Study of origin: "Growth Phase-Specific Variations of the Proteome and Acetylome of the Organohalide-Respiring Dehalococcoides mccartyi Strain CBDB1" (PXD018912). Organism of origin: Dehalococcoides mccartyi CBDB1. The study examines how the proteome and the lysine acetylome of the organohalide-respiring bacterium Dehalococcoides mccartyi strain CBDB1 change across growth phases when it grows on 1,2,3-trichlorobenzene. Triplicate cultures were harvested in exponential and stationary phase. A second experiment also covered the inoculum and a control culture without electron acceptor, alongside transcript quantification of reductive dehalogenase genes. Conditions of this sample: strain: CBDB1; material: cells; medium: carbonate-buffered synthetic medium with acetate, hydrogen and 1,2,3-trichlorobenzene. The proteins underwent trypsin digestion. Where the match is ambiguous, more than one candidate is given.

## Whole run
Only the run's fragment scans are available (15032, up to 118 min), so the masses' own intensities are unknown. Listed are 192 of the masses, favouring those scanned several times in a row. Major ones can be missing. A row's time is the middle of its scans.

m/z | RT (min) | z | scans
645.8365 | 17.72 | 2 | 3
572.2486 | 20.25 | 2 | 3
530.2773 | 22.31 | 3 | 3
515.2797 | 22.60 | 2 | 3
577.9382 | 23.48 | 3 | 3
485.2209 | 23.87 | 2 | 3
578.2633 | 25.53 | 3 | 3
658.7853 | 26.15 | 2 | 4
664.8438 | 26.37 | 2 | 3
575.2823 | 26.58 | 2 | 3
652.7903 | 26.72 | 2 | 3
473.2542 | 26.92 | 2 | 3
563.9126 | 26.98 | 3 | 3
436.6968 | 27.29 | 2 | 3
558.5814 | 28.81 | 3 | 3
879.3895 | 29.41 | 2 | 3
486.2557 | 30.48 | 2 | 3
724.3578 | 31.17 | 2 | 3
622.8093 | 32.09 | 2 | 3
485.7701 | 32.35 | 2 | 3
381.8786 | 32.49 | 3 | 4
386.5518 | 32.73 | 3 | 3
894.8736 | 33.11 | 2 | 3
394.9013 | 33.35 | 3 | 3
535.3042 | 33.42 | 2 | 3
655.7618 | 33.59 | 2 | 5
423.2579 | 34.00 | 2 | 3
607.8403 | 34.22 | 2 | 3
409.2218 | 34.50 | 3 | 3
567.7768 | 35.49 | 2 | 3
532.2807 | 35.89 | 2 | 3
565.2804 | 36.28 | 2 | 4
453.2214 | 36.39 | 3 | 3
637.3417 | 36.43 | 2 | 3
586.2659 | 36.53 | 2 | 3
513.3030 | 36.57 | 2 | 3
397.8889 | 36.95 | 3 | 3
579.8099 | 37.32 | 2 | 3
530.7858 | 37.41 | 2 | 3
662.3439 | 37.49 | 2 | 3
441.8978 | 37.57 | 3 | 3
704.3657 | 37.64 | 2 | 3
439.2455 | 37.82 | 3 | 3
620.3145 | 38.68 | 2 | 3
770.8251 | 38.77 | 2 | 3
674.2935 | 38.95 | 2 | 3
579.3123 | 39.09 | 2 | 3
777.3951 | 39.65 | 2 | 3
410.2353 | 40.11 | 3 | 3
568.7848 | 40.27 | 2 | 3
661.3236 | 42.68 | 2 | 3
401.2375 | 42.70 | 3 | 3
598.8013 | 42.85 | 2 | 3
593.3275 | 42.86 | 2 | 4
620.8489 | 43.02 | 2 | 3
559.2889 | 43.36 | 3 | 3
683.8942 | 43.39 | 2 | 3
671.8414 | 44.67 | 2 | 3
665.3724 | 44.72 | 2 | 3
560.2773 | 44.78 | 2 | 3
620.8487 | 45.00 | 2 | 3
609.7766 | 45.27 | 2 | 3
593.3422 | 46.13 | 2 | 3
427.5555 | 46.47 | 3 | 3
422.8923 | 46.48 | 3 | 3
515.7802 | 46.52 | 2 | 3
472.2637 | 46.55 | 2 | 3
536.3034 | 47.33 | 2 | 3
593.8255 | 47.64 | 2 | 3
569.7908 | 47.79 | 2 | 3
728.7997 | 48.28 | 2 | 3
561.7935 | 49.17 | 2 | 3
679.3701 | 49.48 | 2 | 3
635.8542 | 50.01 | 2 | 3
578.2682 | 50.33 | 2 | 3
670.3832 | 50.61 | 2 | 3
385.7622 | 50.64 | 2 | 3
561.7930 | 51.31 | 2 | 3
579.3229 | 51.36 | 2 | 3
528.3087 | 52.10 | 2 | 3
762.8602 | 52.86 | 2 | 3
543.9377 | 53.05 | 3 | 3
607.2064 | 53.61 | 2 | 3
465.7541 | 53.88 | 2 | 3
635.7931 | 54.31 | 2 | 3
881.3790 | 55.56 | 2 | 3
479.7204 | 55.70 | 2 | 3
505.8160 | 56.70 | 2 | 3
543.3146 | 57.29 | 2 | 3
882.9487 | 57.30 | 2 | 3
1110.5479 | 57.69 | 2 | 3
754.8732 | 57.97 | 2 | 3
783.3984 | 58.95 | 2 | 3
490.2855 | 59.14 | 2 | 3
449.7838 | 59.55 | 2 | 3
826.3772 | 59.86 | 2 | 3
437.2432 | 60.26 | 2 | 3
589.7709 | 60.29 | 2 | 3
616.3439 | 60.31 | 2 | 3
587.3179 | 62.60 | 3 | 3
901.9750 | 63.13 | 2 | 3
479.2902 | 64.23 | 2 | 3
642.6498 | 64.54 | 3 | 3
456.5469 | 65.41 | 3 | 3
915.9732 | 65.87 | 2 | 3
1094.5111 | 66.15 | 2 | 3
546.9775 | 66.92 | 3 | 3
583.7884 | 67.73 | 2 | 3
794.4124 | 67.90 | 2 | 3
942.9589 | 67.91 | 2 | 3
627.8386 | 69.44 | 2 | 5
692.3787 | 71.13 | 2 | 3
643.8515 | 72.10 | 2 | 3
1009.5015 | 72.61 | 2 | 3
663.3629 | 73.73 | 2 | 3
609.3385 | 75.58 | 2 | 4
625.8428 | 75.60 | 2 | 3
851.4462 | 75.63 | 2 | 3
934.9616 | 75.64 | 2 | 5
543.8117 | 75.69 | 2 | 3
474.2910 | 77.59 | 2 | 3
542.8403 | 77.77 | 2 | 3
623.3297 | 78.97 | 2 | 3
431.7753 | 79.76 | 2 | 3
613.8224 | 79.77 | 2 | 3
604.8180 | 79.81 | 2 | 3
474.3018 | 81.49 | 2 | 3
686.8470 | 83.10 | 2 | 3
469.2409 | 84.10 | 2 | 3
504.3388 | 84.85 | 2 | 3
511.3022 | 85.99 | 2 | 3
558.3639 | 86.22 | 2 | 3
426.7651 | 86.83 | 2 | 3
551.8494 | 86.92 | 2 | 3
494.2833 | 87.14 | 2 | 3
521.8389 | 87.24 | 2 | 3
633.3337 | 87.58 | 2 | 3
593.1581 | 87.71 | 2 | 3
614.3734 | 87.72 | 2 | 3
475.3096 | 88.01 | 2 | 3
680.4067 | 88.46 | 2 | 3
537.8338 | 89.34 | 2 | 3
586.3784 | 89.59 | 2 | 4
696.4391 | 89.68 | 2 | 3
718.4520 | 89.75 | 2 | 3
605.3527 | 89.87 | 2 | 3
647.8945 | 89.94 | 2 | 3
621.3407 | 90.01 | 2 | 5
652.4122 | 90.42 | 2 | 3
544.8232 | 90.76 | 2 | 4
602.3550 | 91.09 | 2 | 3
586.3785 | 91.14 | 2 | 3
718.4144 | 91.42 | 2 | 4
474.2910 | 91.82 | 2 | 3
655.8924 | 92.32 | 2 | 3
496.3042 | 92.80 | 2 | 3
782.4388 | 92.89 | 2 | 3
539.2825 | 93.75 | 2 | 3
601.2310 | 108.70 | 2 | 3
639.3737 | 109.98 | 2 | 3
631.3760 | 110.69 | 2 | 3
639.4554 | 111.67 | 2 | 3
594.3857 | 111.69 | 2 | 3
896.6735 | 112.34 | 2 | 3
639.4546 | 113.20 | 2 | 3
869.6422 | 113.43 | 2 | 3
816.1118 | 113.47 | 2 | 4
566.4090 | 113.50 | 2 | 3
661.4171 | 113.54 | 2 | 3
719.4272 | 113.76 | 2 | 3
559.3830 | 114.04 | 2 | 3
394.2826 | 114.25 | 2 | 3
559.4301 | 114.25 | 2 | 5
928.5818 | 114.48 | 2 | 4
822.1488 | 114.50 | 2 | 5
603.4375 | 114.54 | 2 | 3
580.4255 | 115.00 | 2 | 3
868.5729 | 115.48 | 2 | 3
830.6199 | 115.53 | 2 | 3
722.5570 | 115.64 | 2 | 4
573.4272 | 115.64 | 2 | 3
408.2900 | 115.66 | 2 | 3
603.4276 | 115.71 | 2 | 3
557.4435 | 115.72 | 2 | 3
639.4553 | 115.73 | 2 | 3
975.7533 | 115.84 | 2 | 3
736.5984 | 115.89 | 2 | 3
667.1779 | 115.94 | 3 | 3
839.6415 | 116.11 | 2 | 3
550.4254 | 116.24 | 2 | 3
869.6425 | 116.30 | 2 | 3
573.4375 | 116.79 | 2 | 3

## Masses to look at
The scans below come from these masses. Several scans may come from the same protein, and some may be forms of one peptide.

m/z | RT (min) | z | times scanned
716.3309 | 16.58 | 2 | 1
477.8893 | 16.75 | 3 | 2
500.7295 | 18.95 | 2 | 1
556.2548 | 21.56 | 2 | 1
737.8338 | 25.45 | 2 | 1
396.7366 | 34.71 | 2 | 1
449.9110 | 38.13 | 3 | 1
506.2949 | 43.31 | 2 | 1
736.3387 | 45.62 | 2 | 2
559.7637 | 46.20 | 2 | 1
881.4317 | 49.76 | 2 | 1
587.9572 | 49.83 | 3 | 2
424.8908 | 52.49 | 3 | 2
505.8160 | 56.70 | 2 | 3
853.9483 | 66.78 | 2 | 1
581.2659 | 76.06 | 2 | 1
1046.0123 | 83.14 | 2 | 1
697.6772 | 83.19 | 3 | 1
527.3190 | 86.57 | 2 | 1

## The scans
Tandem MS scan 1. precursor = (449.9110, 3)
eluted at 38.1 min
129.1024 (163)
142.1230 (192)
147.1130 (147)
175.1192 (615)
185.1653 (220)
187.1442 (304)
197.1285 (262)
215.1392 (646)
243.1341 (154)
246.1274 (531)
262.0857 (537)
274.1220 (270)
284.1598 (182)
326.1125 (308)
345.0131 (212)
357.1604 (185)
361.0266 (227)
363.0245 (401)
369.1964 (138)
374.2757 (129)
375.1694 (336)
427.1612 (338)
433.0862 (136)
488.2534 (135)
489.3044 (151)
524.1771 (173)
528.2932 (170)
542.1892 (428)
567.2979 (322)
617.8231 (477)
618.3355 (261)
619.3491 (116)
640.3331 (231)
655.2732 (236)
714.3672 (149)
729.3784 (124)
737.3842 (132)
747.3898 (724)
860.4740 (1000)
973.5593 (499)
Plausible peptides:
* ITC(cam)IIEEDKVK, probability 0.99
Marked peaks:
129.1024 (163) = y1-H2O
142.1230 (192) = unassigned
147.1130 (147) = y1
175.1192 (615) = unassigned
185.1653 (220) = unassigned
187.1442 (304) = a2
197.1285 (262) = b2-H2O
215.1392 (646) = b2
243.1341 (154) = int(IE)
246.1274 (531) = int(C(cam)I-CO)
262.0857 (537) = int(TC(cam))
274.1220 (270) = int(C(cam)I)
284.1598 (182) = unassigned
326.1125 (308) = unassigned
345.0131 (212) = unassigned
357.1604 (185) = b3-H2O
361.0266 (227) = unassigned
363.0245 (401) = unassigned
369.1964 (138) = unassigned
374.2757 (129) = y3
375.1694 (336) = b3
427.1612 (338) = unassigned
433.0862 (136) = unassigned
488.2534 (135) = b4
489.3044 (151) = y4
524.1771 (173) = unassigned
528.2932 (170) = unassigned
542.1892 (428) = unassigned
567.2979 (322) = y9++
617.8231 (477) = y10++
618.3355 (261) = unassigned
619.3491 (116) = unassigned
640.3331 (231) = unassigned
655.2732 (236) = unassigned
714.3672 (149) = unassigned
729.3784 (124) = y6-H2O
737.3842 (132) = unassigned
747.3898 (724) = y6
860.4740 (1000) = y7
973.5593 (499) = y8

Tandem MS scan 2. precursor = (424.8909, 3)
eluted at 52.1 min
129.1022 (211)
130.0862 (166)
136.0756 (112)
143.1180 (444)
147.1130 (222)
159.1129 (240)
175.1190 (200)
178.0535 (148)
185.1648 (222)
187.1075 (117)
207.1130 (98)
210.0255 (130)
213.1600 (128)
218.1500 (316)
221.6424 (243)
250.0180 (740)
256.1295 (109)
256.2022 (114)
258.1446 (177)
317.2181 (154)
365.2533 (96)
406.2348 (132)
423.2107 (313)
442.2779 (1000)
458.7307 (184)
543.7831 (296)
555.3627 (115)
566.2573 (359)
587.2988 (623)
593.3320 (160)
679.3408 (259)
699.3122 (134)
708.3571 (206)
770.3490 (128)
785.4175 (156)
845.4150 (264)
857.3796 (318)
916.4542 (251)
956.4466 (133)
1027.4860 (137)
Plausible peptides:
* VSGIAHDFEVAK, probability 0.99
Marked peaks:
129.1022 (211) = y1-H2O
130.0862 (166) = y1-NH3
136.0756 (112) = unassigned
143.1180 (444) = unassigned
147.1130 (222) = y1
159.1129 (240) = y3++
175.1190 (200) = unassigned
178.0535 (148) = unassigned
185.1648 (222) = unassigned
187.1075 (117) = b2
207.1130 (98) = unassigned
210.0255 (130) = unassigned
213.1600 (128) = unassigned
218.1500 (316) = y2
221.6424 (243) = unassigned
250.0180 (740) = unassigned
256.1295 (109) = unassigned
256.2022 (114) = unassigned
258.1446 (177) = int(SGI)
317.2181 (154) = y3
365.2533 (96) = unassigned
406.2348 (132) = unassigned
423.2107 (313) = y7++
442.2779 (1000) = unassigned
458.7307 (184) = y8++
543.7831 (296) = y10++
555.3627 (115) = unassigned
566.2573 (359) = unassigned
587.2988 (623) = y11++
593.3320 (160) = y5
679.3408 (259) = unassigned
699.3122 (134) = unassigned
708.3571 (206) = y6
770.3490 (128) = unassigned
785.4175 (156) = unassigned
845.4150 (264) = y7
857.3796 (318) = unassigned
916.4542 (251) = y8
956.4466 (133) = b9
1027.4860 (137) = unassigned

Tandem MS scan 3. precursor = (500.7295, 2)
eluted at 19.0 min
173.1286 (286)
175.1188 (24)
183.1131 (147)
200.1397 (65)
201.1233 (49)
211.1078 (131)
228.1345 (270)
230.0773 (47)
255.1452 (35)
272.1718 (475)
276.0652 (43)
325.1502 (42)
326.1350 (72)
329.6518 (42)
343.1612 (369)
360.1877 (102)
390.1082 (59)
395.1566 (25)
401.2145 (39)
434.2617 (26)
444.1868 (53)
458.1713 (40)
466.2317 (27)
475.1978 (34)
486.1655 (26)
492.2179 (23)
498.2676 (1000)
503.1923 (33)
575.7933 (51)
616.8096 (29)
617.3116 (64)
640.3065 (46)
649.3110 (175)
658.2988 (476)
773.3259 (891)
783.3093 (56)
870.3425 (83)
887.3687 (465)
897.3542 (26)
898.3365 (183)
Plausible peptides:
* LNDC(cam)PEPR, probability 0.99
Marked peaks:
173.1286 (286) = unassigned
175.1188 (24) = y1
183.1131 (147) = unassigned
200.1397 (65) = a2
201.1233 (49) = unassigned
211.1078 (131) = b2-NH3
228.1345 (270) = b2
230.0773 (47) = int(ND)
255.1452 (35) = y2-NH3
272.1718 (475) = y2
276.0652 (43) = int(DC(cam))
325.1502 (42) = b3-H2O
326.1350 (72) = b3-NH3
329.6518 (42) = y5++
343.1612 (369) = b3
360.1877 (102) = unassigned
390.1082 (59) = int(NDC(cam))
395.1566 (25) = unassigned
401.2145 (39) = y3
434.2617 (26) = unassigned
444.1868 (53) = y7++
458.1713 (40) = unassigned
466.2317 (27) = unassigned
475.1978 (34) = a4
486.1655 (26) = b4-NH3
492.2179 (23) = parent-NH3++
498.2676 (1000) = y4
503.1923 (33) = b4
575.7933 (51) = unassigned
616.8096 (29) = unassigned
617.3116 (64) = unassigned
640.3065 (46) = unassigned
649.3110 (175) = unassigned
658.2988 (476) = y5
773.3259 (891) = y6
783.3093 (56) = unassigned
870.3425 (83) = y7-NH3
887.3687 (465) = y7
897.3542 (26) = unassigned
898.3365 (183) = unassigned

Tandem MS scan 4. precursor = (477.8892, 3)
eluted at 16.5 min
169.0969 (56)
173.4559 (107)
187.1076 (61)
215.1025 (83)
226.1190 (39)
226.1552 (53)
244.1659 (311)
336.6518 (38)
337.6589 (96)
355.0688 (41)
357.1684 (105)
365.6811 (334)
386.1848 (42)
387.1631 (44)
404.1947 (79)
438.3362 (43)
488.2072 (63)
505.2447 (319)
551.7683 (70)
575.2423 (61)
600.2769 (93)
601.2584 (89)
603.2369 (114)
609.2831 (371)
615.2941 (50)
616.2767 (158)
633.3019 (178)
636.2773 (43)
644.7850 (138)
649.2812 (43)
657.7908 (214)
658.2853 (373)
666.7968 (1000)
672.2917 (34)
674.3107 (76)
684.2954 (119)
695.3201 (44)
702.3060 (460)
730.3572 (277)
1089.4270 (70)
Plausible peptides:
* VDDRDTPQTC(cam)PK, probability 0.99
Marked peaks:
169.0969 (56) = unassigned
173.4559 (107) = unassigned
187.1076 (61) = a2
215.1025 (83) = b2
226.1190 (39) = int(PQ)
226.1552 (53) = y2-H2O
244.1659 (311) = y2
336.6518 (38) = unassigned
337.6589 (96) = unassigned
355.0688 (41) = unassigned
357.1684 (105) = y6-NH3++
365.6811 (334) = y6++
386.1848 (42) = y3-H2O
387.1631 (44) = int(DDR)
404.1947 (79) = y3
438.3362 (43) = unassigned
488.2072 (63) = int(DRDT)
505.2447 (319) = y4
551.7683 (70) = y9++
575.2423 (61) = unassigned
600.2769 (93) = y10-H2O++
601.2584 (89) = b5
603.2369 (114) = unassigned
609.2831 (371) = y10++
615.2941 (50) = y5-H2O
616.2767 (158) = y5-NH3
633.3019 (178) = y5
636.2773 (43) = unassigned
644.7850 (138) = unassigned
649.2812 (43) = unassigned
657.7908 (214) = y11-H2O++
658.2853 (373) = y11-NH3++
666.7968 (1000) = y11++
672.2917 (34) = unassigned
674.3107 (76) = a6
684.2954 (119) = b6-H2O
695.3201 (44) = unassigned
702.3060 (460) = b6
730.3572 (277) = y6
1089.4270 (70) = unassigned

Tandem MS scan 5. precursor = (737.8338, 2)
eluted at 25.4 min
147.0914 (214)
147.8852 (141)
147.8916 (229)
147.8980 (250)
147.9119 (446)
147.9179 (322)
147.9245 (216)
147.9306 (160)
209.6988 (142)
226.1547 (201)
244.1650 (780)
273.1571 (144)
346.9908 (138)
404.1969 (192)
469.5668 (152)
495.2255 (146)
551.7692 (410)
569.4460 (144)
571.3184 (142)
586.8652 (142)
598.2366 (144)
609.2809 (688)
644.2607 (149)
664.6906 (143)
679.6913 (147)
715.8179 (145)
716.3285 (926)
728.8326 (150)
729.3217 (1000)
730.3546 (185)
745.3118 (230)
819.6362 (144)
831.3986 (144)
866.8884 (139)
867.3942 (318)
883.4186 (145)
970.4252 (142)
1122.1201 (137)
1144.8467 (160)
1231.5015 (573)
Against scan 4, the neutral mass is about 43.01 Da heavier. Recurring here: that scan's y2, y3, y6, y9++ and y10++. Shifted by that mass: that scan's b5 to 644.2607, b6 to 745.3118.
Plausible peptides:
* (carb)-VDDRDTPQTC(cam)PK, probability 0.85
* anything else, probability 0.15
Marked peaks:
147.0914 (214) = unassigned
147.8852 (141) = unassigned
147.8916 (229) = unassigned
147.8980 (250) = unassigned
147.9119 (446) = unassigned
147.9179 (322) = unassigned
147.9245 (216) = unassigned
147.9306 (160) = unassigned
209.6988 (142) = unassigned
226.1547 (201) = y2-H2O
244.1650 (780) = y2
273.1571 (144) = unassigned
346.9908 (138) = unassigned
404.1969 (192) = y3
469.5668 (152) = unassigned
495.2255 (146) = unassigned
551.7692 (410) = y9++
569.4460 (144) = unassigned
571.3184 (142) = unassigned
586.8652 (142) = unassigned
598.2366 (144) = unassigned
609.2809 (688) = y10++
644.2607 (149) = b5
664.6906 (143) = unassigned
679.6913 (147) = unassigned
715.8179 (145) = unassigned
716.3285 (926) = unassigned
728.8326 (150) = parent-H2O++
729.3217 (1000) = parent-NH3++
730.3546 (185) = y6
745.3118 (230) = b6
819.6362 (144) = unassigned
831.3986 (144) = y7
866.8884 (139) = unassigned
867.3942 (318) = unassigned
883.4186 (145) = unassigned
970.4252 (142) = b8
1122.1201 (137) = unassigned
1144.8467 (160) = unassigned
1231.5015 (573) = b10

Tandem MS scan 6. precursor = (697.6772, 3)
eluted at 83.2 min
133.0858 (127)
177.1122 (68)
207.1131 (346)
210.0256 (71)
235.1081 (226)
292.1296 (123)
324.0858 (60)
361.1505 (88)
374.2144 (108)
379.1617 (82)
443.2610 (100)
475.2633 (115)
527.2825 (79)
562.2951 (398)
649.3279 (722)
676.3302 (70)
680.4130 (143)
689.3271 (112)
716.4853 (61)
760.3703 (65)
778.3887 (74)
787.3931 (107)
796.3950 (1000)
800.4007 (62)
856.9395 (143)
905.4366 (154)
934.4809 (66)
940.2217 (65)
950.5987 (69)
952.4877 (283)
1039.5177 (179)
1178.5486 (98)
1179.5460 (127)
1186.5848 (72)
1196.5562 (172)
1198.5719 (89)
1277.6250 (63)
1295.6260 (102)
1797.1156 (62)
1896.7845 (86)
Plausible peptides:
* SFGSPVTTQFSGVFSSTQAR, probability 0.99
Marked peaks:
133.0858 (127) = unassigned
177.1122 (68) = unassigned
207.1131 (346) = a2
210.0256 (71) = unassigned
235.1081 (226) = b2
292.1296 (123) = b3
324.0858 (60) = unassigned
361.1505 (88) = b4-H2O
374.2144 (108) = y3
379.1617 (82) = b4
443.2610 (100) = unassigned
475.2633 (115) = y4
527.2825 (79) = int(PVTTQ)
562.2951 (398) = y5
649.3279 (722) = y6
676.3302 (70) = b7
680.4130 (143) = unassigned
689.3271 (112) = unassigned
716.4853 (61) = unassigned
760.3703 (65) = unassigned
778.3887 (74) = y7-H2O
787.3931 (107) = unassigned
796.3950 (1000) = y7
800.4007 (62) = unassigned
856.9395 (143) = y16++
905.4366 (154) = b9
934.4809 (66) = y9-H2O
940.2217 (65) = unassigned
950.5987 (69) = unassigned
952.4877 (283) = y9
1039.5177 (179) = y10
1178.5486 (98) = b12-H2O
1179.5460 (127) = b12-H2O isotope
1186.5848 (72) = y11
1196.5562 (172) = b12
1198.5719 (89) = unassigned
1277.6250 (63) = b13-H2O
1295.6260 (102) = b13
1797.1156 (62) = unassigned
1896.7845 (86) = unassigned

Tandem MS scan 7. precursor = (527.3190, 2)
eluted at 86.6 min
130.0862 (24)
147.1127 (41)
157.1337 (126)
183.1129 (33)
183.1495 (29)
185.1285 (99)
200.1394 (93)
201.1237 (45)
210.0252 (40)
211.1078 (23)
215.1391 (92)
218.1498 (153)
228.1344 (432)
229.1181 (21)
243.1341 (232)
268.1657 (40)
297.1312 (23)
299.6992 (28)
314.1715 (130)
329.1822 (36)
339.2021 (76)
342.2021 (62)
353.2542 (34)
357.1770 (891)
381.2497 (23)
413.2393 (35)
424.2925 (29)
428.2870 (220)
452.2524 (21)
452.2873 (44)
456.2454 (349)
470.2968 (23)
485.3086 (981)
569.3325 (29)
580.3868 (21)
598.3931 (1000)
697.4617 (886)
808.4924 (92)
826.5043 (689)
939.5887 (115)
Plausible peptides:
* (carb)-ALEVIGPIAK, probability 0.85
* anything else, probability 0.15
Marked peaks:
130.0862 (24) = y1-NH3
147.1127 (41) = y1
157.1337 (126) = int(IA-CO)
183.1129 (33) = unassigned
183.1495 (29) = unassigned
185.1285 (99) = int(IA)
200.1394 (93) = a2
201.1237 (45) = y2-NH3
210.0252 (40) = unassigned
211.1078 (23) = int(EV-H2O)
215.1391 (92) = int(LE-CO)
218.1498 (153) = y2
228.1344 (432) = b2
229.1181 (21) = int(EV)
243.1341 (232) = int(LE)
268.1657 (40) = int(IGP)
297.1312 (23) = unassigned
299.6992 (28) = y6++
314.1715 (130) = unassigned
329.1822 (36) = a3
339.2021 (76) = int(GPIA)
342.2021 (62) = int(LEV)
353.2542 (34) = unassigned
357.1770 (891) = b3
381.2497 (23) = int(IGPI)
413.2393 (35) = unassigned
424.2925 (29) = unassigned
428.2870 (220) = y4
452.2524 (21) = unassigned
452.2873 (44) = unassigned
456.2454 (349) = b4
470.2968 (23) = y9++
485.3086 (981) = y5
569.3325 (29) = b5
580.3868 (21) = unassigned
598.3931 (1000) = y6
697.4617 (886) = y7
808.4924 (92) = y8-H2O
826.5043 (689) = y8
939.5887 (115) = y9

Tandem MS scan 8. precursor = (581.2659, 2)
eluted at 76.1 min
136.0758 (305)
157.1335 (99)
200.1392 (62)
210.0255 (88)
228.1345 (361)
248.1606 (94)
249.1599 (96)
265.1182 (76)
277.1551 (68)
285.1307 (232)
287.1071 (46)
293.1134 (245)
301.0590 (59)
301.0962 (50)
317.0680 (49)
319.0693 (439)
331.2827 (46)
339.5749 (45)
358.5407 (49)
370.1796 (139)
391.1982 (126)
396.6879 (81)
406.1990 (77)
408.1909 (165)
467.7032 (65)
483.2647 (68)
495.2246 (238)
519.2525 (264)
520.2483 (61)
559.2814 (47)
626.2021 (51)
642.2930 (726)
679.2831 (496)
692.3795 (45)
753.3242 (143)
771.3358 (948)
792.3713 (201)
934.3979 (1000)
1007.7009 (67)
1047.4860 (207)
Plausible peptides:
* (carb)-ALYEFSC(cam)TK, probability 0.90
Marked peaks:
136.0758 (305) = immonium Y
157.1335 (99) = unassigned
200.1392 (62) = a2
210.0255 (88) = unassigned
228.1345 (361) = b2
248.1606 (94) = y2
249.1599 (96) = int(LY-CO)
265.1182 (76) = int(YE-CO)
277.1551 (68) = int(LY)
285.1307 (232) = unassigned
287.1071 (46) = unassigned
293.1134 (245) = int(YE)
301.0590 (59) = unassigned
301.0962 (50) = unassigned
317.0680 (49) = unassigned
319.0693 (439) = unassigned
331.2827 (46) = unassigned
339.5749 (45) = unassigned
358.5407 (49) = unassigned
370.1796 (139) = unassigned
391.1982 (126) = b3
396.6879 (81) = unassigned
406.1990 (77) = int(LYE)
408.1909 (165) = y3
467.7032 (65) = y7++
483.2647 (68) = unassigned
495.2246 (238) = y4
519.2525 (264) = unassigned
520.2483 (61) = unassigned
559.2814 (47) = unassigned
626.2021 (51) = unassigned
642.2930 (726) = y5
679.2831 (496) = unassigned
692.3795 (45) = unassigned
753.3242 (143) = y6-H2O
771.3358 (948) = y6
792.3713 (201) = unassigned
934.3979 (1000) = y7
1007.7009 (67) = unassigned
1047.4860 (207) = y8

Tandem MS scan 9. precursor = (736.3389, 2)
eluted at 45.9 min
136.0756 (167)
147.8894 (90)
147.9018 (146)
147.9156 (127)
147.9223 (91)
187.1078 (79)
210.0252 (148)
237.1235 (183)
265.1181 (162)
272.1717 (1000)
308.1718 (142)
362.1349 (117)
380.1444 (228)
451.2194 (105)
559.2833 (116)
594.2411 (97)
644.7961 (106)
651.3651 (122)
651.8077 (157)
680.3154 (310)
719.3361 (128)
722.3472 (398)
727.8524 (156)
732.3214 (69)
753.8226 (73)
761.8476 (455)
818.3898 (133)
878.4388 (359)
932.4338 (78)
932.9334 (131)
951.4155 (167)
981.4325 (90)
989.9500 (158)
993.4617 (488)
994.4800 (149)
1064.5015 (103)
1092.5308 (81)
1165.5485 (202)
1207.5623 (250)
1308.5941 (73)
Plausible peptides:
* YTDVDGVYTADPR, probability 0.99
Marked peaks:
136.0756 (167) = immonium Y
147.8894 (90) = unassigned
147.9018 (146) = unassigned
147.9156 (127) = unassigned
147.9223 (91) = unassigned
187.1078 (79) = unassigned
210.0252 (148) = unassigned
237.1235 (183) = a2
265.1181 (162) = b2
272.1717 (1000) = y2
308.1718 (142) = unassigned
362.1349 (117) = b3-H2O
380.1444 (228) = b3
451.2194 (105) = unassigned
559.2833 (116) = y5
594.2411 (97) = b5
644.7961 (106) = unassigned
651.3651 (122) = unassigned
651.8077 (157) = unassigned
680.3154 (310) = unassigned
719.3361 (128) = unassigned
722.3472 (398) = y6
727.8524 (156) = unassigned
732.3214 (69) = b7-H2O
753.8226 (73) = unassigned
761.8476 (455) = unassigned
818.3898 (133) = unassigned
878.4388 (359) = y8
932.4338 (78) = unassigned
932.9334 (131) = unassigned
951.4155 (167) = unassigned
981.4325 (90) = unassigned
989.9500 (158) = unassigned
993.4617 (488) = y9
994.4800 (149) = unassigned
1064.5015 (103) = unassigned
1092.5308 (81) = y10
1165.5485 (202) = unassigned
1207.5623 (250) = y11
1308.5941 (73) = unassigned

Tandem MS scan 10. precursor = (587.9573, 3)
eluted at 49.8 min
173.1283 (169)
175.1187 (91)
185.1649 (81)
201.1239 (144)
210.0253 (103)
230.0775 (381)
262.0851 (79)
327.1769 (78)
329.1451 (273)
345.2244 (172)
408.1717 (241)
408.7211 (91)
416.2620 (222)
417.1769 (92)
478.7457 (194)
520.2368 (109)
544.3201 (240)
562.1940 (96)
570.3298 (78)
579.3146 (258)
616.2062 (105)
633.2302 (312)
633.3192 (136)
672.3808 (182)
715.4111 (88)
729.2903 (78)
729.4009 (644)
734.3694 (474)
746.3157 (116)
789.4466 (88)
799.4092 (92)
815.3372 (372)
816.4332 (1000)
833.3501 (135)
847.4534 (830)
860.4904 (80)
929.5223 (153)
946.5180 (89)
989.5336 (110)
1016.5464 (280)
Plausible peptides:
* NM(ox)GQDAISLSGQQAGIR, probability 0.99
Marked peaks:
173.1283 (169) = int(IS-CO)
175.1187 (91) = y1
185.1649 (81) = unassigned
201.1239 (144) = int(IS)
210.0253 (103) = unassigned
230.0775 (381) = unassigned
262.0851 (79) = b2
327.1769 (78) = unassigned
329.1451 (273) = unassigned
345.2244 (172) = y3
408.1717 (241) = unassigned
408.7211 (91) = y8++
416.2620 (222) = y4
417.1769 (92) = unassigned
478.7457 (194) = unassigned
520.2368 (109) = unassigned
544.3201 (240) = y5
562.1940 (96) = b5
570.3298 (78) = unassigned
579.3146 (258) = unassigned
616.2062 (105) = b6-NH3
633.2302 (312) = b6
633.3192 (136) = unassigned
672.3808 (182) = y6
715.4111 (88) = unassigned
729.2903 (78) = b7-NH3
729.4009 (644) = y7
734.3694 (474) = unassigned
746.3157 (116) = b7
789.4466 (88) = unassigned
799.4092 (92) = y8-NH3
815.3372 (372) = b8-H2O
816.4332 (1000) = y8
833.3501 (135) = b8
847.4534 (830) = unassigned
860.4904 (80) = unassigned
929.5223 (153) = y9
946.5180 (89) = unassigned
989.5336 (110) = unassigned
1016.5464 (280) = y10

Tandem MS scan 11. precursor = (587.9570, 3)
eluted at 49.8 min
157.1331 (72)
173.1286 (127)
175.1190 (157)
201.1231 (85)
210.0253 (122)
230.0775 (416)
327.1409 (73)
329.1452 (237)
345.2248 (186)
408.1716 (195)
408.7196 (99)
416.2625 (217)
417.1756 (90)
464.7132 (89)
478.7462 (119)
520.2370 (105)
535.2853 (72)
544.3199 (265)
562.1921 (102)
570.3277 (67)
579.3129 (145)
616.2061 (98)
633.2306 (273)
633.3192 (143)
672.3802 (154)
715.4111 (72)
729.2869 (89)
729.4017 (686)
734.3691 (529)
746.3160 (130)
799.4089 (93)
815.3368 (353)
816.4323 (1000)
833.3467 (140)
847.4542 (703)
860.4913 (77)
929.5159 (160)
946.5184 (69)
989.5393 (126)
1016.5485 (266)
The same precursor as scan 10 and at about the same time. The peaks in common include that scan's y4, y5, y6, y7, y8, y8++, y9 and y10.
Plausible peptides:
* NM(ox)GQDAISLSGQQAGIR, probability 0.99
Marked peaks:
157.1331 (72) = unassigned
173.1286 (127) = int(IS-CO)
175.1190 (157) = y1
201.1231 (85) = int(IS)
210.0253 (122) = unassigned
230.0775 (416) = unassigned
327.1409 (73) = unassigned
329.1452 (237) = unassigned
345.2248 (186) = y3
408.1716 (195) = unassigned
408.7196 (99) = y8++
416.2625 (217) = y4
417.1756 (90) = unassigned
464.7132 (89) = unassigned
478.7462 (119) = unassigned
520.2370 (105) = unassigned
535.2853 (72) = unassigned
544.3199 (265) = y5
562.1921 (102) = b5
570.3277 (67) = unassigned
579.3129 (145) = unassigned
616.2061 (98) = b6-NH3
633.2306 (273) = b6
633.3192 (143) = unassigned
672.3802 (154) = y6
715.4111 (72) = unassigned
729.2869 (89) = b7-NH3
729.4017 (686) = y7
734.3691 (529) = unassigned
746.3160 (130) = b7
799.4089 (93) = y8-NH3
815.3368 (353) = b8-H2O
816.4323 (1000) = y8
833.3467 (140) = b8
847.4542 (703) = unassigned
860.4913 (77) = unassigned
929.5159 (160) = y9
946.5184 (69) = unassigned
989.5393 (126) = unassigned
1016.5485 (266) = y10

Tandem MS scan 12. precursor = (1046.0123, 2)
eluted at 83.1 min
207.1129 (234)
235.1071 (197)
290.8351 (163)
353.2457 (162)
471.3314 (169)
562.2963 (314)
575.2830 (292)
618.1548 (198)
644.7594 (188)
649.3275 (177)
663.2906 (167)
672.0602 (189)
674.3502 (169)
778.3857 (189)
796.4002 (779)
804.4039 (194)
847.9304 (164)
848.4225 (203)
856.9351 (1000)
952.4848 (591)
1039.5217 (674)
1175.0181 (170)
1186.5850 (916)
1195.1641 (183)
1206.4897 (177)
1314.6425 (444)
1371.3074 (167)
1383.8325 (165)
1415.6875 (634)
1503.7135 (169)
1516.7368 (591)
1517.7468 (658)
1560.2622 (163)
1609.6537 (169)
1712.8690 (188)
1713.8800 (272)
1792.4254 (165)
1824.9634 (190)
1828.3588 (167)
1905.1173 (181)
The same neutral mass as scan 6, at another charge and at about the same time. Recurring here: scan 6's b2, y5, y6, y7, y9, y10, y11 and y16++.
Plausible peptides:
* SFGSPVTTQFSGVFSSTQAR, probability 0.99
Marked peaks:
207.1129 (234) = a2
235.1071 (197) = b2
290.8351 (163) = unassigned
353.2457 (162) = unassigned
471.3314 (169) = unassigned
562.2963 (314) = y5
575.2830 (292) = b6
618.1548 (198) = unassigned
644.7594 (188) = unassigned
649.3275 (177) = y6
663.2906 (167) = unassigned
672.0602 (189) = unassigned
674.3502 (169) = int(PVTTQF)
778.3857 (189) = y7-H2O
796.4002 (779) = y7
804.4039 (194) = unassigned
847.9304 (164) = y16-H2O++
848.4225 (203) = y16-NH3++
856.9351 (1000) = y16++
952.4848 (591) = y9
1039.5217 (674) = y10
1175.0181 (170) = unassigned
1186.5850 (916) = y11
1195.1641 (183) = unassigned
1206.4897 (177) = unassigned
1314.6425 (444) = y12
1371.3074 (167) = unassigned
1383.8325 (165) = unassigned
1415.6875 (634) = y13
1503.7135 (169) = unassigned
1516.7368 (591) = y14
1517.7468 (658) = y14 isotope
1560.2622 (163) = unassigned
1609.6537 (169) = unassigned
1712.8690 (188) = y16
1713.8800 (272) = y16 isotope
1792.4254 (165) = unassigned
1824.9634 (190) = unassigned
1828.3588 (167) = unassigned
1905.1173 (181) = unassigned

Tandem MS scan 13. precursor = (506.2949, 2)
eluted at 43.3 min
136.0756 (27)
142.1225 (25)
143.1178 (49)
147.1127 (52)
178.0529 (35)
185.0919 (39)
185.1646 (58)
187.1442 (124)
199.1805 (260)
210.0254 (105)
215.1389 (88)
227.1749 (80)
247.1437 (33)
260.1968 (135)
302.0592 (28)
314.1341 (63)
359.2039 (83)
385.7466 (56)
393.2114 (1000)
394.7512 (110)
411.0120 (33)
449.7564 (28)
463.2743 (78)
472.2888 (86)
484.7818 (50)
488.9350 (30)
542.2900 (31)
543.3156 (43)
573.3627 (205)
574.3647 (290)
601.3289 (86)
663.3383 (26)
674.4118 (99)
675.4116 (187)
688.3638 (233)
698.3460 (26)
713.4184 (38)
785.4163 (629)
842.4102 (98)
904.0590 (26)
Plausible peptides:
* ILPSEIPSR, probability 0.98
Marked peaks:
136.0756 (27) = unassigned
142.1225 (25) = unassigned
143.1178 (49) = unassigned
147.1127 (52) = unassigned
178.0529 (35) = unassigned
185.0919 (39) = int(PS)
185.1646 (58) = unassigned
187.1442 (124) = unassigned
199.1805 (260) = a2
210.0254 (105) = unassigned
215.1389 (88) = unassigned
227.1749 (80) = b2
247.1437 (33) = unassigned
260.1968 (135) = unassigned
302.0592 (28) = unassigned
314.1341 (63) = int(PSE)
359.2039 (83) = y3
385.7466 (56) = unassigned
393.2114 (1000) = y7++
394.7512 (110) = unassigned
411.0120 (33) = unassigned
449.7564 (28) = y8++
463.2743 (78) = unassigned
472.2888 (86) = y4
484.7818 (50) = unassigned
488.9350 (30) = unassigned
542.2900 (31) = unassigned
543.3156 (43) = unassigned
573.3627 (205) = unassigned
574.3647 (290) = unassigned
601.3289 (86) = y5
663.3383 (26) = unassigned
674.4118 (99) = unassigned
675.4116 (187) = unassigned
688.3638 (233) = y6
698.3460 (26) = unassigned
713.4184 (38) = unassigned
785.4163 (629) = y7
842.4102 (98) = unassigned
904.0590 (26) = unassigned

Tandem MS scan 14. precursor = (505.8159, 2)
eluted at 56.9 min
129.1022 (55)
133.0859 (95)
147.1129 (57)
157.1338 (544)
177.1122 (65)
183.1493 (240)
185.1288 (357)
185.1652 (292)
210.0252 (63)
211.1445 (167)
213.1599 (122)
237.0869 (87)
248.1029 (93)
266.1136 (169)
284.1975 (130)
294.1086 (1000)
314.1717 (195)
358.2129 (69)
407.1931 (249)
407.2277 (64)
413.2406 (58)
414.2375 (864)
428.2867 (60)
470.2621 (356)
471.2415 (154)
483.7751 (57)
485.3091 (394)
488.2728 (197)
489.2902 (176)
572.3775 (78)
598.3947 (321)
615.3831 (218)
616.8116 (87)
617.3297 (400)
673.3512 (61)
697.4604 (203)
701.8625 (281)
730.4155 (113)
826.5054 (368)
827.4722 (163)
Relative to scan 7, this peptide measures about 43.01 Da lighter. Shared peaks include scan 7's y1, y4, y5, y6, y7 and y8. Moved by the same mass: scan 7's b2 to 185.1288, b3 to 314.1717, b4 to 413.2406.
Plausible peptides:
* ALEVIGPIAK, probability 0.99
Marked peaks:
129.1022 (55) = y1-H2O
133.0859 (95) = unassigned
147.1129 (57) = y1
157.1338 (544) = a2
177.1122 (65) = unassigned
183.1493 (240) = unassigned
185.1288 (357) = b2
185.1652 (292) = unassigned
210.0252 (63) = unassigned
211.1445 (167) = unassigned
213.1599 (122) = unassigned
237.0869 (87) = unassigned
248.1029 (93) = unassigned
266.1136 (169) = unassigned
284.1975 (130) = unassigned
294.1086 (1000) = unassigned
314.1717 (195) = b3
358.2129 (69) = unassigned
407.1931 (249) = unassigned
407.2277 (64) = unassigned
413.2406 (58) = b4
414.2375 (864) = unassigned
428.2867 (60) = y4
470.2621 (356) = unassigned
471.2415 (154) = unassigned
483.7751 (57) = unassigned
485.3091 (394) = y5
488.2728 (197) = unassigned
489.2902 (176) = unassigned
572.3775 (78) = unassigned
598.3947 (321) = y6
615.3831 (218) = unassigned
616.8116 (87) = unassigned
617.3297 (400) = unassigned
673.3512 (61) = unassigned
697.4604 (203) = y7
701.8625 (281) = unassigned
730.4155 (113) = unassigned
826.5054 (368) = y8
827.4722 (163) = unassigned
Probable second peptide in the scan: LAPLFPPEK (2+, m/z 506.30): y4 (470.2621), y5 (617.3297), y6 (730.4155), y7 (827.4722)

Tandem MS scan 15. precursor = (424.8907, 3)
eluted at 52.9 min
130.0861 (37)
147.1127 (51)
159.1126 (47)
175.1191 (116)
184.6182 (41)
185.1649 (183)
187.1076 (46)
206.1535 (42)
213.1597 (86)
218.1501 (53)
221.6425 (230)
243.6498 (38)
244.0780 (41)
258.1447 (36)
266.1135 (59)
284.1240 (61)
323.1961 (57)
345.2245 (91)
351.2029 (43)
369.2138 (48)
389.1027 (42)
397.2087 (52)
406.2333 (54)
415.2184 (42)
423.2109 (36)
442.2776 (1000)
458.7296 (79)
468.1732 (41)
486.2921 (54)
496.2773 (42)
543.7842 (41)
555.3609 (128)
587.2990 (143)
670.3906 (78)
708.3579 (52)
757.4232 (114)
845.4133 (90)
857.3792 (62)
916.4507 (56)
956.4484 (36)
Same precursor as scan 2. Recurring here: that scan's y3++, y6, y7, y7++, y8, y8++, y10++ and y11++.
Plausible peptides:
* VSGIAHDFEVAK, probability 0.99
Marked peaks:
130.0861 (37) = y1-NH3
147.1127 (51) = y1
159.1126 (47) = y3++
175.1191 (116) = unassigned
184.6182 (41) = unassigned
185.1649 (183) = unassigned
187.1076 (46) = b2
206.1535 (42) = unassigned
213.1597 (86) = unassigned
218.1501 (53) = y2
221.6425 (230) = unassigned
243.6498 (38) = unassigned
244.0780 (41) = unassigned
258.1447 (36) = int(SGI)
266.1135 (59) = unassigned
284.1240 (61) = unassigned
323.1961 (57) = unassigned
345.2245 (91) = unassigned
351.2029 (43) = unassigned
369.2138 (48) = unassigned
389.1027 (42) = unassigned
397.2087 (52) = unassigned
406.2333 (54) = unassigned
415.2184 (42) = unassigned
423.2109 (36) = y7++
442.2776 (1000) = unassigned
458.7296 (79) = y8++
468.1732 (41) = unassigned
486.2921 (54) = unassigned
496.2773 (42) = unassigned
543.7842 (41) = y10++
555.3609 (128) = unassigned
587.2990 (143) = y11++
670.3906 (78) = unassigned
708.3579 (52) = y6
757.4232 (114) = unassigned
845.4133 (90) = y7
857.3792 (62) = unassigned
916.4507 (56) = y8
956.4484 (36) = b9

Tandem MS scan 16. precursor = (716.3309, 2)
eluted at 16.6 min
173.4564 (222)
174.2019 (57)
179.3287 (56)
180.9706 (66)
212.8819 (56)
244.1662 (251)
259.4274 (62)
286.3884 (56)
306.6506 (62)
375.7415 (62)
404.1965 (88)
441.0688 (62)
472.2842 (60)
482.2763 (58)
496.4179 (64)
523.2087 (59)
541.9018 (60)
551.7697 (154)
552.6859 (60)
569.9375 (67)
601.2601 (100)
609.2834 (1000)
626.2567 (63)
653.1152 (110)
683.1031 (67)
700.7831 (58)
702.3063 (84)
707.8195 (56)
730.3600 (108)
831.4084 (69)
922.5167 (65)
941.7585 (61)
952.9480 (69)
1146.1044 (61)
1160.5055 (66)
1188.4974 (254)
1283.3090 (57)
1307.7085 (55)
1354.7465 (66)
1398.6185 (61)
Same neutral mass as scan 4, at another charge and at about the same time. Shared peaks include scan 4's b5, b6, y2, y3, y6, y9++ and y10++.
Plausible peptides:
* VDDRDTPQTC(cam)PK, probability 0.99
Marked peaks:
173.4564 (222) = unassigned
174.2019 (57) = unassigned
179.3287 (56) = unassigned
180.9706 (66) = unassigned
212.8819 (56) = unassigned
244.1662 (251) = y2
259.4274 (62) = unassigned
286.3884 (56) = unassigned
306.6506 (62) = unassigned
375.7415 (62) = unassigned
404.1965 (88) = y3
441.0688 (62) = unassigned
472.2842 (60) = unassigned
482.2763 (58) = unassigned
496.4179 (64) = unassigned
523.2087 (59) = unassigned
541.9018 (60) = unassigned
551.7697 (154) = y9++
552.6859 (60) = unassigned
569.9375 (67) = unassigned
601.2601 (100) = b5
609.2834 (1000) = y10++
626.2567 (63) = unassigned
653.1152 (110) = unassigned
683.1031 (67) = unassigned
700.7831 (58) = unassigned
702.3063 (84) = b6
707.8195 (56) = parent-NH3++
730.3600 (108) = y6
831.4084 (69) = y7
922.5167 (65) = unassigned
941.7585 (61) = unassigned
952.9480 (69) = unassigned
1146.1044 (61) = unassigned
1160.5055 (66) = a10
1188.4974 (254) = b10
1283.3090 (57) = unassigned
1307.7085 (55) = unassigned
1354.7465 (66) = unassigned
1398.6185 (61) = unassigned

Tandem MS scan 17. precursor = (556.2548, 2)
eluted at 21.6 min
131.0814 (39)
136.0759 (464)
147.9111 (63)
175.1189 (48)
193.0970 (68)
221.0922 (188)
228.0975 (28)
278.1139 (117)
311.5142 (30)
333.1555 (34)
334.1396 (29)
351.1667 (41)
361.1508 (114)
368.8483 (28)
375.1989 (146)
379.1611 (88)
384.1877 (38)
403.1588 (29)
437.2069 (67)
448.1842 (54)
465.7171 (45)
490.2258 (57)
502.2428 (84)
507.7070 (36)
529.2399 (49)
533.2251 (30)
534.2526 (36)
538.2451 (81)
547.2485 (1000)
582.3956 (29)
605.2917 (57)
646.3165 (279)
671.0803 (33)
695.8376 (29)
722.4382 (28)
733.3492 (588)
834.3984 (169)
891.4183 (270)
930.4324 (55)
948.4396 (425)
Plausible peptides:
* YGGTSVGDAER, probability 0.99
Marked peaks:
131.0814 (39) = unassigned
136.0759 (464) = immonium Y
147.9111 (63) = unassigned
175.1189 (48) = y1
193.0970 (68) = a2
221.0922 (188) = b2
228.0975 (28) = unassigned
278.1139 (117) = b3
311.5142 (30) = unassigned
333.1555 (34) = unassigned
334.1396 (29) = unassigned
351.1667 (41) = a4
361.1508 (114) = b4-H2O
368.8483 (28) = unassigned
375.1989 (146) = y3
379.1611 (88) = b4
384.1877 (38) = unassigned
403.1588 (29) = unassigned
437.2069 (67) = y9-H2O++
448.1842 (54) = b5-H2O
465.7171 (45) = y10-H2O++
490.2258 (57) = y4
502.2428 (84) = unassigned
507.7070 (36) = unassigned
529.2399 (49) = y5-H2O
533.2251 (30) = unassigned
534.2526 (36) = unassigned
538.2451 (81) = unassigned
547.2485 (1000) = y5
582.3956 (29) = unassigned
605.2917 (57) = unassigned
646.3165 (279) = y6
671.0803 (33) = unassigned
695.8376 (29) = unassigned
722.4382 (28) = unassigned
733.3492 (588) = y7
834.3984 (169) = y8
891.4183 (270) = y9
930.4324 (55) = y10-H2O
948.4396 (425) = y10

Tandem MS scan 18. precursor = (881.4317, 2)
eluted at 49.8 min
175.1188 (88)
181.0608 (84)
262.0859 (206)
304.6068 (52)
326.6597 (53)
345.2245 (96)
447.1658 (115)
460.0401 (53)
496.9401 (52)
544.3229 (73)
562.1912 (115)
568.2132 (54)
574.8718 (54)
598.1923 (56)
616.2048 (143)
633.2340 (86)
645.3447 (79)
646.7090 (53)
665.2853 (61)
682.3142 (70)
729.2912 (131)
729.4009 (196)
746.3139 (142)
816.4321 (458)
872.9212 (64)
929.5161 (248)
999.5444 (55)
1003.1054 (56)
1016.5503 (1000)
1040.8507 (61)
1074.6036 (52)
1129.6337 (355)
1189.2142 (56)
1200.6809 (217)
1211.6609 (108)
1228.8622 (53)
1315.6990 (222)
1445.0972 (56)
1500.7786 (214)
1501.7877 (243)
Same neutral mass as scan 11, at another charge and at about the same time. Shared peaks include scan 11's b7, y1, y3, y5, y7, y8, y9 and y10.
Plausible peptides:
* NM(ox)GQDAISLSGQQAGIR, probability 0.99
Marked peaks:
175.1188 (88) = y1
181.0608 (84) = unassigned
262.0859 (206) = b2
304.6068 (52) = unassigned
326.6597 (53) = unassigned
345.2245 (96) = y3
447.1658 (115) = b4
460.0401 (53) = unassigned
496.9401 (52) = unassigned
544.3229 (73) = y5
562.1912 (115) = b5
568.2132 (54) = unassigned
574.8718 (54) = unassigned
598.1923 (56) = unassigned
616.2048 (143) = b6-NH3
633.2340 (86) = b6
645.3447 (79) = unassigned
646.7090 (53) = unassigned
665.2853 (61) = unassigned
682.3142 (70) = b7-CH4SO
729.2912 (131) = b7-NH3
729.4009 (196) = y7
746.3139 (142) = b7
816.4321 (458) = y8
872.9212 (64) = parent-NH3++
929.5161 (248) = y9
999.5444 (55) = unassigned
1003.1054 (56) = unassigned
1016.5503 (1000) = y10
1040.8507 (61) = unassigned
1074.6036 (52) = unassigned
1129.6337 (355) = y11
1189.2142 (56) = unassigned
1200.6809 (217) = y12
1211.6609 (108) = unassigned
1228.8622 (53) = unassigned
1315.6990 (222) = y13
1445.0972 (56) = unassigned
1500.7786 (214) = y15
1501.7877 (243) = y15 isotope

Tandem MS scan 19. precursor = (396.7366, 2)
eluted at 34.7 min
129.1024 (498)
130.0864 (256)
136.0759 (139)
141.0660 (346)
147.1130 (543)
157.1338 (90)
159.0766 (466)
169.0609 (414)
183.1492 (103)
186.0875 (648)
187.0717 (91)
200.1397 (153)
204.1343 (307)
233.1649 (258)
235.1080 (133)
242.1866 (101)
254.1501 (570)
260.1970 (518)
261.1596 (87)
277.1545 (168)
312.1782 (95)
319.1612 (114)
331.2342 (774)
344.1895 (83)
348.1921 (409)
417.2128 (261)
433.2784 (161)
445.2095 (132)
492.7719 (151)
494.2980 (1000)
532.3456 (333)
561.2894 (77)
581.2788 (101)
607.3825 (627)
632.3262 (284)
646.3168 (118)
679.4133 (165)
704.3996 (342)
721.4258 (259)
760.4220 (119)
Plausible peptides:
* ANIYALK, probability 0.90
Marked peaks:
129.1024 (498) = y1-H2O
130.0864 (256) = y1-NH3
136.0759 (139) = immonium Y
141.0660 (346) = unassigned
147.1130 (543) = y1
157.1338 (90) = unassigned
159.0766 (466) = unassigned
169.0609 (414) = b2-NH3
183.1492 (103) = unassigned
186.0875 (648) = b2
187.0717 (91) = unassigned
200.1397 (153) = unassigned
204.1343 (307) = unassigned
233.1649 (258) = unassigned
235.1080 (133) = int(YA)
242.1866 (101) = y2-H2O
254.1501 (570) = unassigned
260.1970 (518) = y2
261.1596 (87) = unassigned
277.1545 (168) = int(IY)
312.1782 (95) = unassigned
319.1612 (114) = unassigned
331.2342 (774) = y3
344.1895 (83) = unassigned
348.1921 (409) = int(IYA)
417.2128 (261) = unassigned
433.2784 (161) = unassigned
445.2095 (132) = b4-NH3
492.7719 (151) = unassigned
494.2980 (1000) = y4
532.3456 (333) = unassigned
561.2894 (77) = unassigned
581.2788 (101) = unassigned
607.3825 (627) = y5
632.3262 (284) = unassigned
646.3168 (118) = unassigned
679.4133 (165) = unassigned
704.3996 (342) = y6-NH3
721.4258 (259) = y6
760.4220 (119) = unassigned
Probable second peptide in the scan: DAELKAELDGK (3+, m/z 396.88): b2 (187.0717), y2 (204.1343), y3 (319.1612), y5 (561.2894), y6 (632.3262), y7 (760.4220)

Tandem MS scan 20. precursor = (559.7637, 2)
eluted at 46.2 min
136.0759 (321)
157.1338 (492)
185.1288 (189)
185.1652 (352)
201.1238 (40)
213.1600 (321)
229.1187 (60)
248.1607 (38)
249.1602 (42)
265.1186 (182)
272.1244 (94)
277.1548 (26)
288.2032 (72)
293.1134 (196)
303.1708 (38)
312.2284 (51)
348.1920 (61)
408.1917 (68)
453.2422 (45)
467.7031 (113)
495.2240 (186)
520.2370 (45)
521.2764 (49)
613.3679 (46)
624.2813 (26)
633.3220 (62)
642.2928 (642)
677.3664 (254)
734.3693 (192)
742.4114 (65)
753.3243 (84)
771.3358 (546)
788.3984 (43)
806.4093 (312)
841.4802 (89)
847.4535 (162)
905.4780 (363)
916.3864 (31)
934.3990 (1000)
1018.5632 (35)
Compared with scan 8, this peptide measures about 43.00 Da lighter. The peaks in common include that scan's y2, y3, y4, y5, y6, y7 and y7++. Shifted by that mass: scan 8's b2 to 185.1288, b3 to 348.1920.
Plausible peptides:
* ALYEFSC(cam)TK, probability 0.99
Marked peaks:
136.0759 (321) = immonium Y
157.1338 (492) = a2
185.1288 (189) = b2
185.1652 (352) = unassigned
201.1238 (40) = unassigned
213.1600 (321) = unassigned
229.1187 (60) = unassigned
248.1607 (38) = y2
249.1602 (42) = int(LY-CO)
265.1186 (182) = int(YE-CO)
272.1244 (94) = unassigned
277.1548 (26) = int(LY)
288.2032 (72) = unassigned
293.1134 (196) = int(YE)
303.1708 (38) = unassigned
312.2284 (51) = unassigned
348.1920 (61) = b3
408.1917 (68) = y3
453.2422 (45) = unassigned
467.7031 (113) = y7++
495.2240 (186) = y4
520.2370 (45) = unassigned
521.2764 (49) = unassigned
613.3679 (46) = unassigned
624.2813 (26) = y5-H2O
633.3220 (62) = unassigned
642.2928 (642) = y5
677.3664 (254) = unassigned
734.3693 (192) = unassigned
742.4114 (65) = unassigned
753.3243 (84) = y6-H2O
771.3358 (546) = y6
788.3984 (43) = unassigned
806.4093 (312) = unassigned
841.4802 (89) = unassigned
847.4535 (162) = unassigned
905.4780 (363) = unassigned
916.3864 (31) = y7-H2O
934.3990 (1000) = y7
1018.5632 (35) = unassigned
Probable second peptide in the scan: VLVEGVNM(ox)IK (2+, m/z 559.32): b2 (213.1600), b3 (312.2284), y4 (521.2764), y6 (677.3664), y7 (806.4093), y8 (905.4780), y9 (1018.5632)

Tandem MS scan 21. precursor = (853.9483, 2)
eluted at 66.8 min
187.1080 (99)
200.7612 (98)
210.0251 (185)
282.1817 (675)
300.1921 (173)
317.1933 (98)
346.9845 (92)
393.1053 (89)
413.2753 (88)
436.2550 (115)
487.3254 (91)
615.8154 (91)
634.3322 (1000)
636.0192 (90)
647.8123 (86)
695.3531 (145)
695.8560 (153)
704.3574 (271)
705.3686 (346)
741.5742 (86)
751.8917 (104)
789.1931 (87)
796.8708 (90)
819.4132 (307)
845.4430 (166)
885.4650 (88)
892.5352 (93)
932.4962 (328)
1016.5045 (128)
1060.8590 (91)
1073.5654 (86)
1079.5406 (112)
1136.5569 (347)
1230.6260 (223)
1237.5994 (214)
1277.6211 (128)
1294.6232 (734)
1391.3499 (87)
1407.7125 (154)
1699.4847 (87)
Plausible peptides:
* VSIIGTGM(ox)LNAPGYAAR, probability 0.99
Marked peaks:
187.1080 (99) = b2
200.7612 (98) = unassigned
210.0251 (185) = unassigned
282.1817 (675) = b3-H2O
300.1921 (173) = b3
317.1933 (98) = y3
346.9845 (92) = unassigned
393.1053 (89) = unassigned
413.2753 (88) = b4
436.2550 (115) = unassigned
487.3254 (91) = unassigned
615.8154 (91) = y13-CH4SO++
634.3322 (1000) = y6
636.0192 (90) = unassigned
647.8123 (86) = y13++
695.3531 (145) = y14-H2O++
695.8560 (153) = y14-H2O++ isotope
704.3574 (271) = y14++
705.3686 (346) = y7
741.5742 (86) = unassigned
751.8917 (104) = y15-H2O++
789.1931 (87) = unassigned
796.8708 (90) = unassigned
819.4132 (307) = y8
845.4430 (166) = parent-NH3++
885.4650 (88) = unassigned
892.5352 (93) = unassigned
932.4962 (328) = y9
1016.5045 (128) = unassigned
1060.8590 (91) = unassigned
1073.5654 (86) = b11
1079.5406 (112) = y10
1136.5569 (347) = y11
1230.6260 (223) = y13-CH4SO
1237.5994 (214) = y12
1277.6211 (128) = unassigned
1294.6232 (734) = y13
1391.3499 (87) = unassigned
1407.7125 (154) = y14
1699.4847 (87) = unassigned

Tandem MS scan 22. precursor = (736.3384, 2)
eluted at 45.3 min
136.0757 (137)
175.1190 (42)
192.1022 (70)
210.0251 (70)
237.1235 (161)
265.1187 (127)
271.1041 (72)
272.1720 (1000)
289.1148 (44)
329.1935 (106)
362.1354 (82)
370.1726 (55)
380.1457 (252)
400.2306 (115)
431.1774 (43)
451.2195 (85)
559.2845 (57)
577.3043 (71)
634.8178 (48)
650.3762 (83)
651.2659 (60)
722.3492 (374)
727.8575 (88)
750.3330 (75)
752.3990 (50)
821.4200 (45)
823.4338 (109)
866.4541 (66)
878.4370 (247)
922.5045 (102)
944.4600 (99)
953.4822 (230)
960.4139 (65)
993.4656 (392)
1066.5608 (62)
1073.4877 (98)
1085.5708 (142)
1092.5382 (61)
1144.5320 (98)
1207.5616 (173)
Same precursor as scan 9. Shared peaks include that scan's b3, y2, y5, y6, y8, y9, y10 and y11.
Plausible peptides:
* YTDVDGVYTADPR, probability 0.99
Marked peaks:
136.0757 (137) = immonium Y
175.1190 (42) = y1
192.1022 (70) = unassigned
210.0251 (70) = unassigned
237.1235 (161) = a2
265.1187 (127) = b2
271.1041 (72) = unassigned
272.1720 (1000) = y2
289.1148 (44) = unassigned
329.1935 (106) = unassigned
362.1354 (82) = b3-H2O
370.1726 (55) = y3-NH3
380.1457 (252) = b3
400.2306 (115) = unassigned
431.1774 (43) = int(TDVD)
451.2195 (85) = unassigned
559.2845 (57) = y5
577.3043 (71) = unassigned
634.8178 (48) = unassigned
650.3762 (83) = unassigned
651.2659 (60) = b6
722.3492 (374) = y6
727.8575 (88) = unassigned
750.3330 (75) = b7
752.3990 (50) = unassigned
821.4200 (45) = y7
823.4338 (109) = unassigned
866.4541 (66) = unassigned
878.4370 (247) = y8
922.5045 (102) = unassigned
944.4600 (99) = unassigned
953.4822 (230) = unassigned
960.4139 (65) = unassigned
993.4656 (392) = y9
1066.5608 (62) = unassigned
1073.4877 (98) = unassigned
1085.5708 (142) = unassigned
1092.5382 (61) = y10
1144.5320 (98) = unassigned
1207.5616 (173) = y11
Probable second peptide in the scan: FGDSISTDHIAPGR (2+, m/z 736.86): y3 (329.1935), y4 (400.2306), y6 (650.3762), y8 (866.4541), y9 (953.4822), b9 (960.4139), y10 (1066.5608), b10 (1073.4877), b11 (1144.5320)

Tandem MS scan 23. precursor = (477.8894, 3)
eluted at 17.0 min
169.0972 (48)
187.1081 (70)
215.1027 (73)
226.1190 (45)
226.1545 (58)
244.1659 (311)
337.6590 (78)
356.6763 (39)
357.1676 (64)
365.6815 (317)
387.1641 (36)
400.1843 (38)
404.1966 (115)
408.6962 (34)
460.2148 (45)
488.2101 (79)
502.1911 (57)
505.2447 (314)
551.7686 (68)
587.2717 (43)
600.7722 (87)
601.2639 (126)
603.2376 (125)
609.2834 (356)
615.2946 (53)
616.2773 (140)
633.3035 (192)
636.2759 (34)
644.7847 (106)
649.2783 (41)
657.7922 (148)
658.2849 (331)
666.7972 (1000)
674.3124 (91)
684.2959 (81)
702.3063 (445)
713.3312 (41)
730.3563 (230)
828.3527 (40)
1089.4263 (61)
Same precursor as scan 4. Recurring here: that scan's y3, y4, y5, y6, y6++, y9++, y10++ and y11++.
Plausible peptides:
* VDDRDTPQTC(cam)PK, probability 0.99
Marked peaks:
169.0972 (48) = unassigned
187.1081 (70) = a2
215.1027 (73) = b2
226.1190 (45) = int(PQ)
226.1545 (58) = y2-H2O
244.1659 (311) = y2
337.6590 (78) = unassigned
356.6763 (39) = y6-H2O++
357.1676 (64) = y6-NH3++
365.6815 (317) = y6++
387.1641 (36) = int(DDR)
400.1843 (38) = b7++
404.1966 (115) = y3
408.6962 (34) = unassigned
460.2148 (45) = unassigned
488.2101 (79) = int(DRDT)
502.1911 (57) = int(DDRD)
505.2447 (314) = y4
551.7686 (68) = y9++
587.2717 (43) = unassigned
600.7722 (87) = y10-NH3++
601.2639 (126) = b5
603.2376 (125) = unassigned
609.2834 (356) = y10++
615.2946 (53) = y5-H2O
616.2773 (140) = y5-NH3
633.3035 (192) = y5
636.2759 (34) = unassigned
644.7847 (106) = unassigned
649.2783 (41) = unassigned
657.7922 (148) = y11-H2O++
658.2849 (331) = y11-NH3++
666.7972 (1000) = y11++
674.3124 (91) = a6
684.2959 (81) = b6-H2O
702.3063 (445) = b6
713.3312 (41) = y6-NH3
730.3563 (230) = y6
828.3527 (40) = unassigned
1089.4263 (61) = unassigned

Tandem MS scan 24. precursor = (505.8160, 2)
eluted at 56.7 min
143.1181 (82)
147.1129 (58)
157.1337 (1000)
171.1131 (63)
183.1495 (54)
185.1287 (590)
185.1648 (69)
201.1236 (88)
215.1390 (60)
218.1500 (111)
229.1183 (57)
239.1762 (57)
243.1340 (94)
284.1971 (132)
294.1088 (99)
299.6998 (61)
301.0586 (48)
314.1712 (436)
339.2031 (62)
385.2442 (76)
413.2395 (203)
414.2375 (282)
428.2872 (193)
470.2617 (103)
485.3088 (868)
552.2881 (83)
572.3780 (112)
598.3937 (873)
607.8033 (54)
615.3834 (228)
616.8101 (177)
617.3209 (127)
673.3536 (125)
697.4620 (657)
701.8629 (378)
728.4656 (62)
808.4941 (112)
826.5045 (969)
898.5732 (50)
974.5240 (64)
The same precursor as scan 14 and at about the same time. Shared peaks include that scan's b3, b4, y1, y4, y5, y6, y7 and y8.
Plausible peptides:
* ALEVIGPIAK, probability 0.99
Marked peaks:
143.1181 (82) = int(IG-CO)
147.1129 (58) = y1
157.1337 (1000) = a2
171.1131 (63) = int(IG)
183.1495 (54) = unassigned
185.1287 (590) = b2
185.1648 (69) = unassigned
201.1236 (88) = y2-NH3
215.1390 (60) = int(LE-CO)
218.1500 (111) = y2
229.1183 (57) = int(EV)
239.1762 (57) = unassigned
243.1340 (94) = int(LE)
284.1971 (132) = unassigned
294.1088 (99) = unassigned
299.6998 (61) = y6++
301.0586 (48) = unassigned
314.1712 (436) = b3
339.2031 (62) = int(GPIA)
385.2442 (76) = a4
413.2395 (203) = b4
414.2375 (282) = unassigned
428.2872 (193) = y4
470.2617 (103) = unassigned
485.3088 (868) = y5
552.2881 (83) = unassigned
572.3780 (112) = unassigned
598.3937 (873) = y6
607.8033 (54) = unassigned
615.3834 (228) = unassigned
616.8101 (177) = unassigned
617.3209 (127) = unassigned
673.3536 (125) = unassigned
697.4620 (657) = y7
701.8629 (378) = unassigned
728.4656 (62) = unassigned
808.4941 (112) = y8-H2O
826.5045 (969) = y8
898.5732 (50) = unassigned
974.5240 (64) = unassigned

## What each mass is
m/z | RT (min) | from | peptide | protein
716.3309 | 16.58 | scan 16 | VDDRDTPQTC(cam)PK | Putative regulatory protein FmdB zinc ribbon domain-containing protein (A0A916KND6)
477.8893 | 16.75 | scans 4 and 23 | VDDRDTPQTC(cam)PK | Putative regulatory protein FmdB zinc ribbon domain-containing protein (A0A916KND6)
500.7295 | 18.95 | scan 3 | LNDC(cam)PEPR | metL
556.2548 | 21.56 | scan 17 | YGGTSVGDAER | metL
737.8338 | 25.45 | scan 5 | (carb)-VDDRDTPQTC(cam)PK | Putative regulatory protein FmdB zinc ribbon domain-containing protein (A0A916KND6)
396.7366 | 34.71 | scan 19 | ANIYALK | mtaP
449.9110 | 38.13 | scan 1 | ITC(cam)IIEEDKVK | metL
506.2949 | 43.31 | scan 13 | ILPSEIPSR | mtaP
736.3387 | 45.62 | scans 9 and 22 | YTDVDGVYTADPR | metL
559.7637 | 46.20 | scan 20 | ALYEFSC(cam)TK | Putative regulatory protein FmdB zinc ribbon domain-containing protein (A0A916KND6)
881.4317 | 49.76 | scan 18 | NM(ox)GQDAISLSGQQAGIR | metL
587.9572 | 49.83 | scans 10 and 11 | NM(ox)GQDAISLSGQQAGIR | metL
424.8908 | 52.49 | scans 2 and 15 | VSGIAHDFEVAK | metL
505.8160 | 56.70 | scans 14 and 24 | ALEVIGPIAK | metL
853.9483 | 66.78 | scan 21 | VSIIGTGM(ox)LNAPGYAAR | metL
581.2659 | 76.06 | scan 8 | (carb)-ALYEFSC(cam)TK | Putative regulatory protein FmdB zinc ribbon domain-containing protein (A0A916KND6)
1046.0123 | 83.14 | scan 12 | SFGSPVTTQFSGVFSSTQAR | Putative regulatory protein FmdB zinc ribbon domain-containing protein (A0A916KND6)
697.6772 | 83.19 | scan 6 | SFGSPVTTQFSGVFSSTQAR | Putative regulatory protein FmdB zinc ribbon domain-containing protein (A0A916KND6)
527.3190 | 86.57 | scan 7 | (carb)-ALEVIGPIAK | metL

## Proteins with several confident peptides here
- Scans 1, 2, 3, 7, 9, 10, 11, 14, 15, 17, 18, 21, 22 and 24: 8 peptides of Aspartokinase (metL, A0A916P092). These scans cover residues 8-18, 57-64, 87-103, 172-184, 252-263, 317-326, 342-358 and 380-390 of its 405 residues.
- Scans 4, 5, 6, 8, 12, 16, 20 and 23: 3 peptides of Putative regulatory protein FmdB zinc ribbon domain-containing protein (cbdbA1662, A0A916KND6). These scans cover residues 2-10, 21-32 and 41-60 of its 69 residues.
- Scans 13 and 19: 2 peptides of S-methyl-5'-thioadenosine phosphorylase (mtaP, A0A916NY84). These scans cover residues 62-77 of its 294 residues.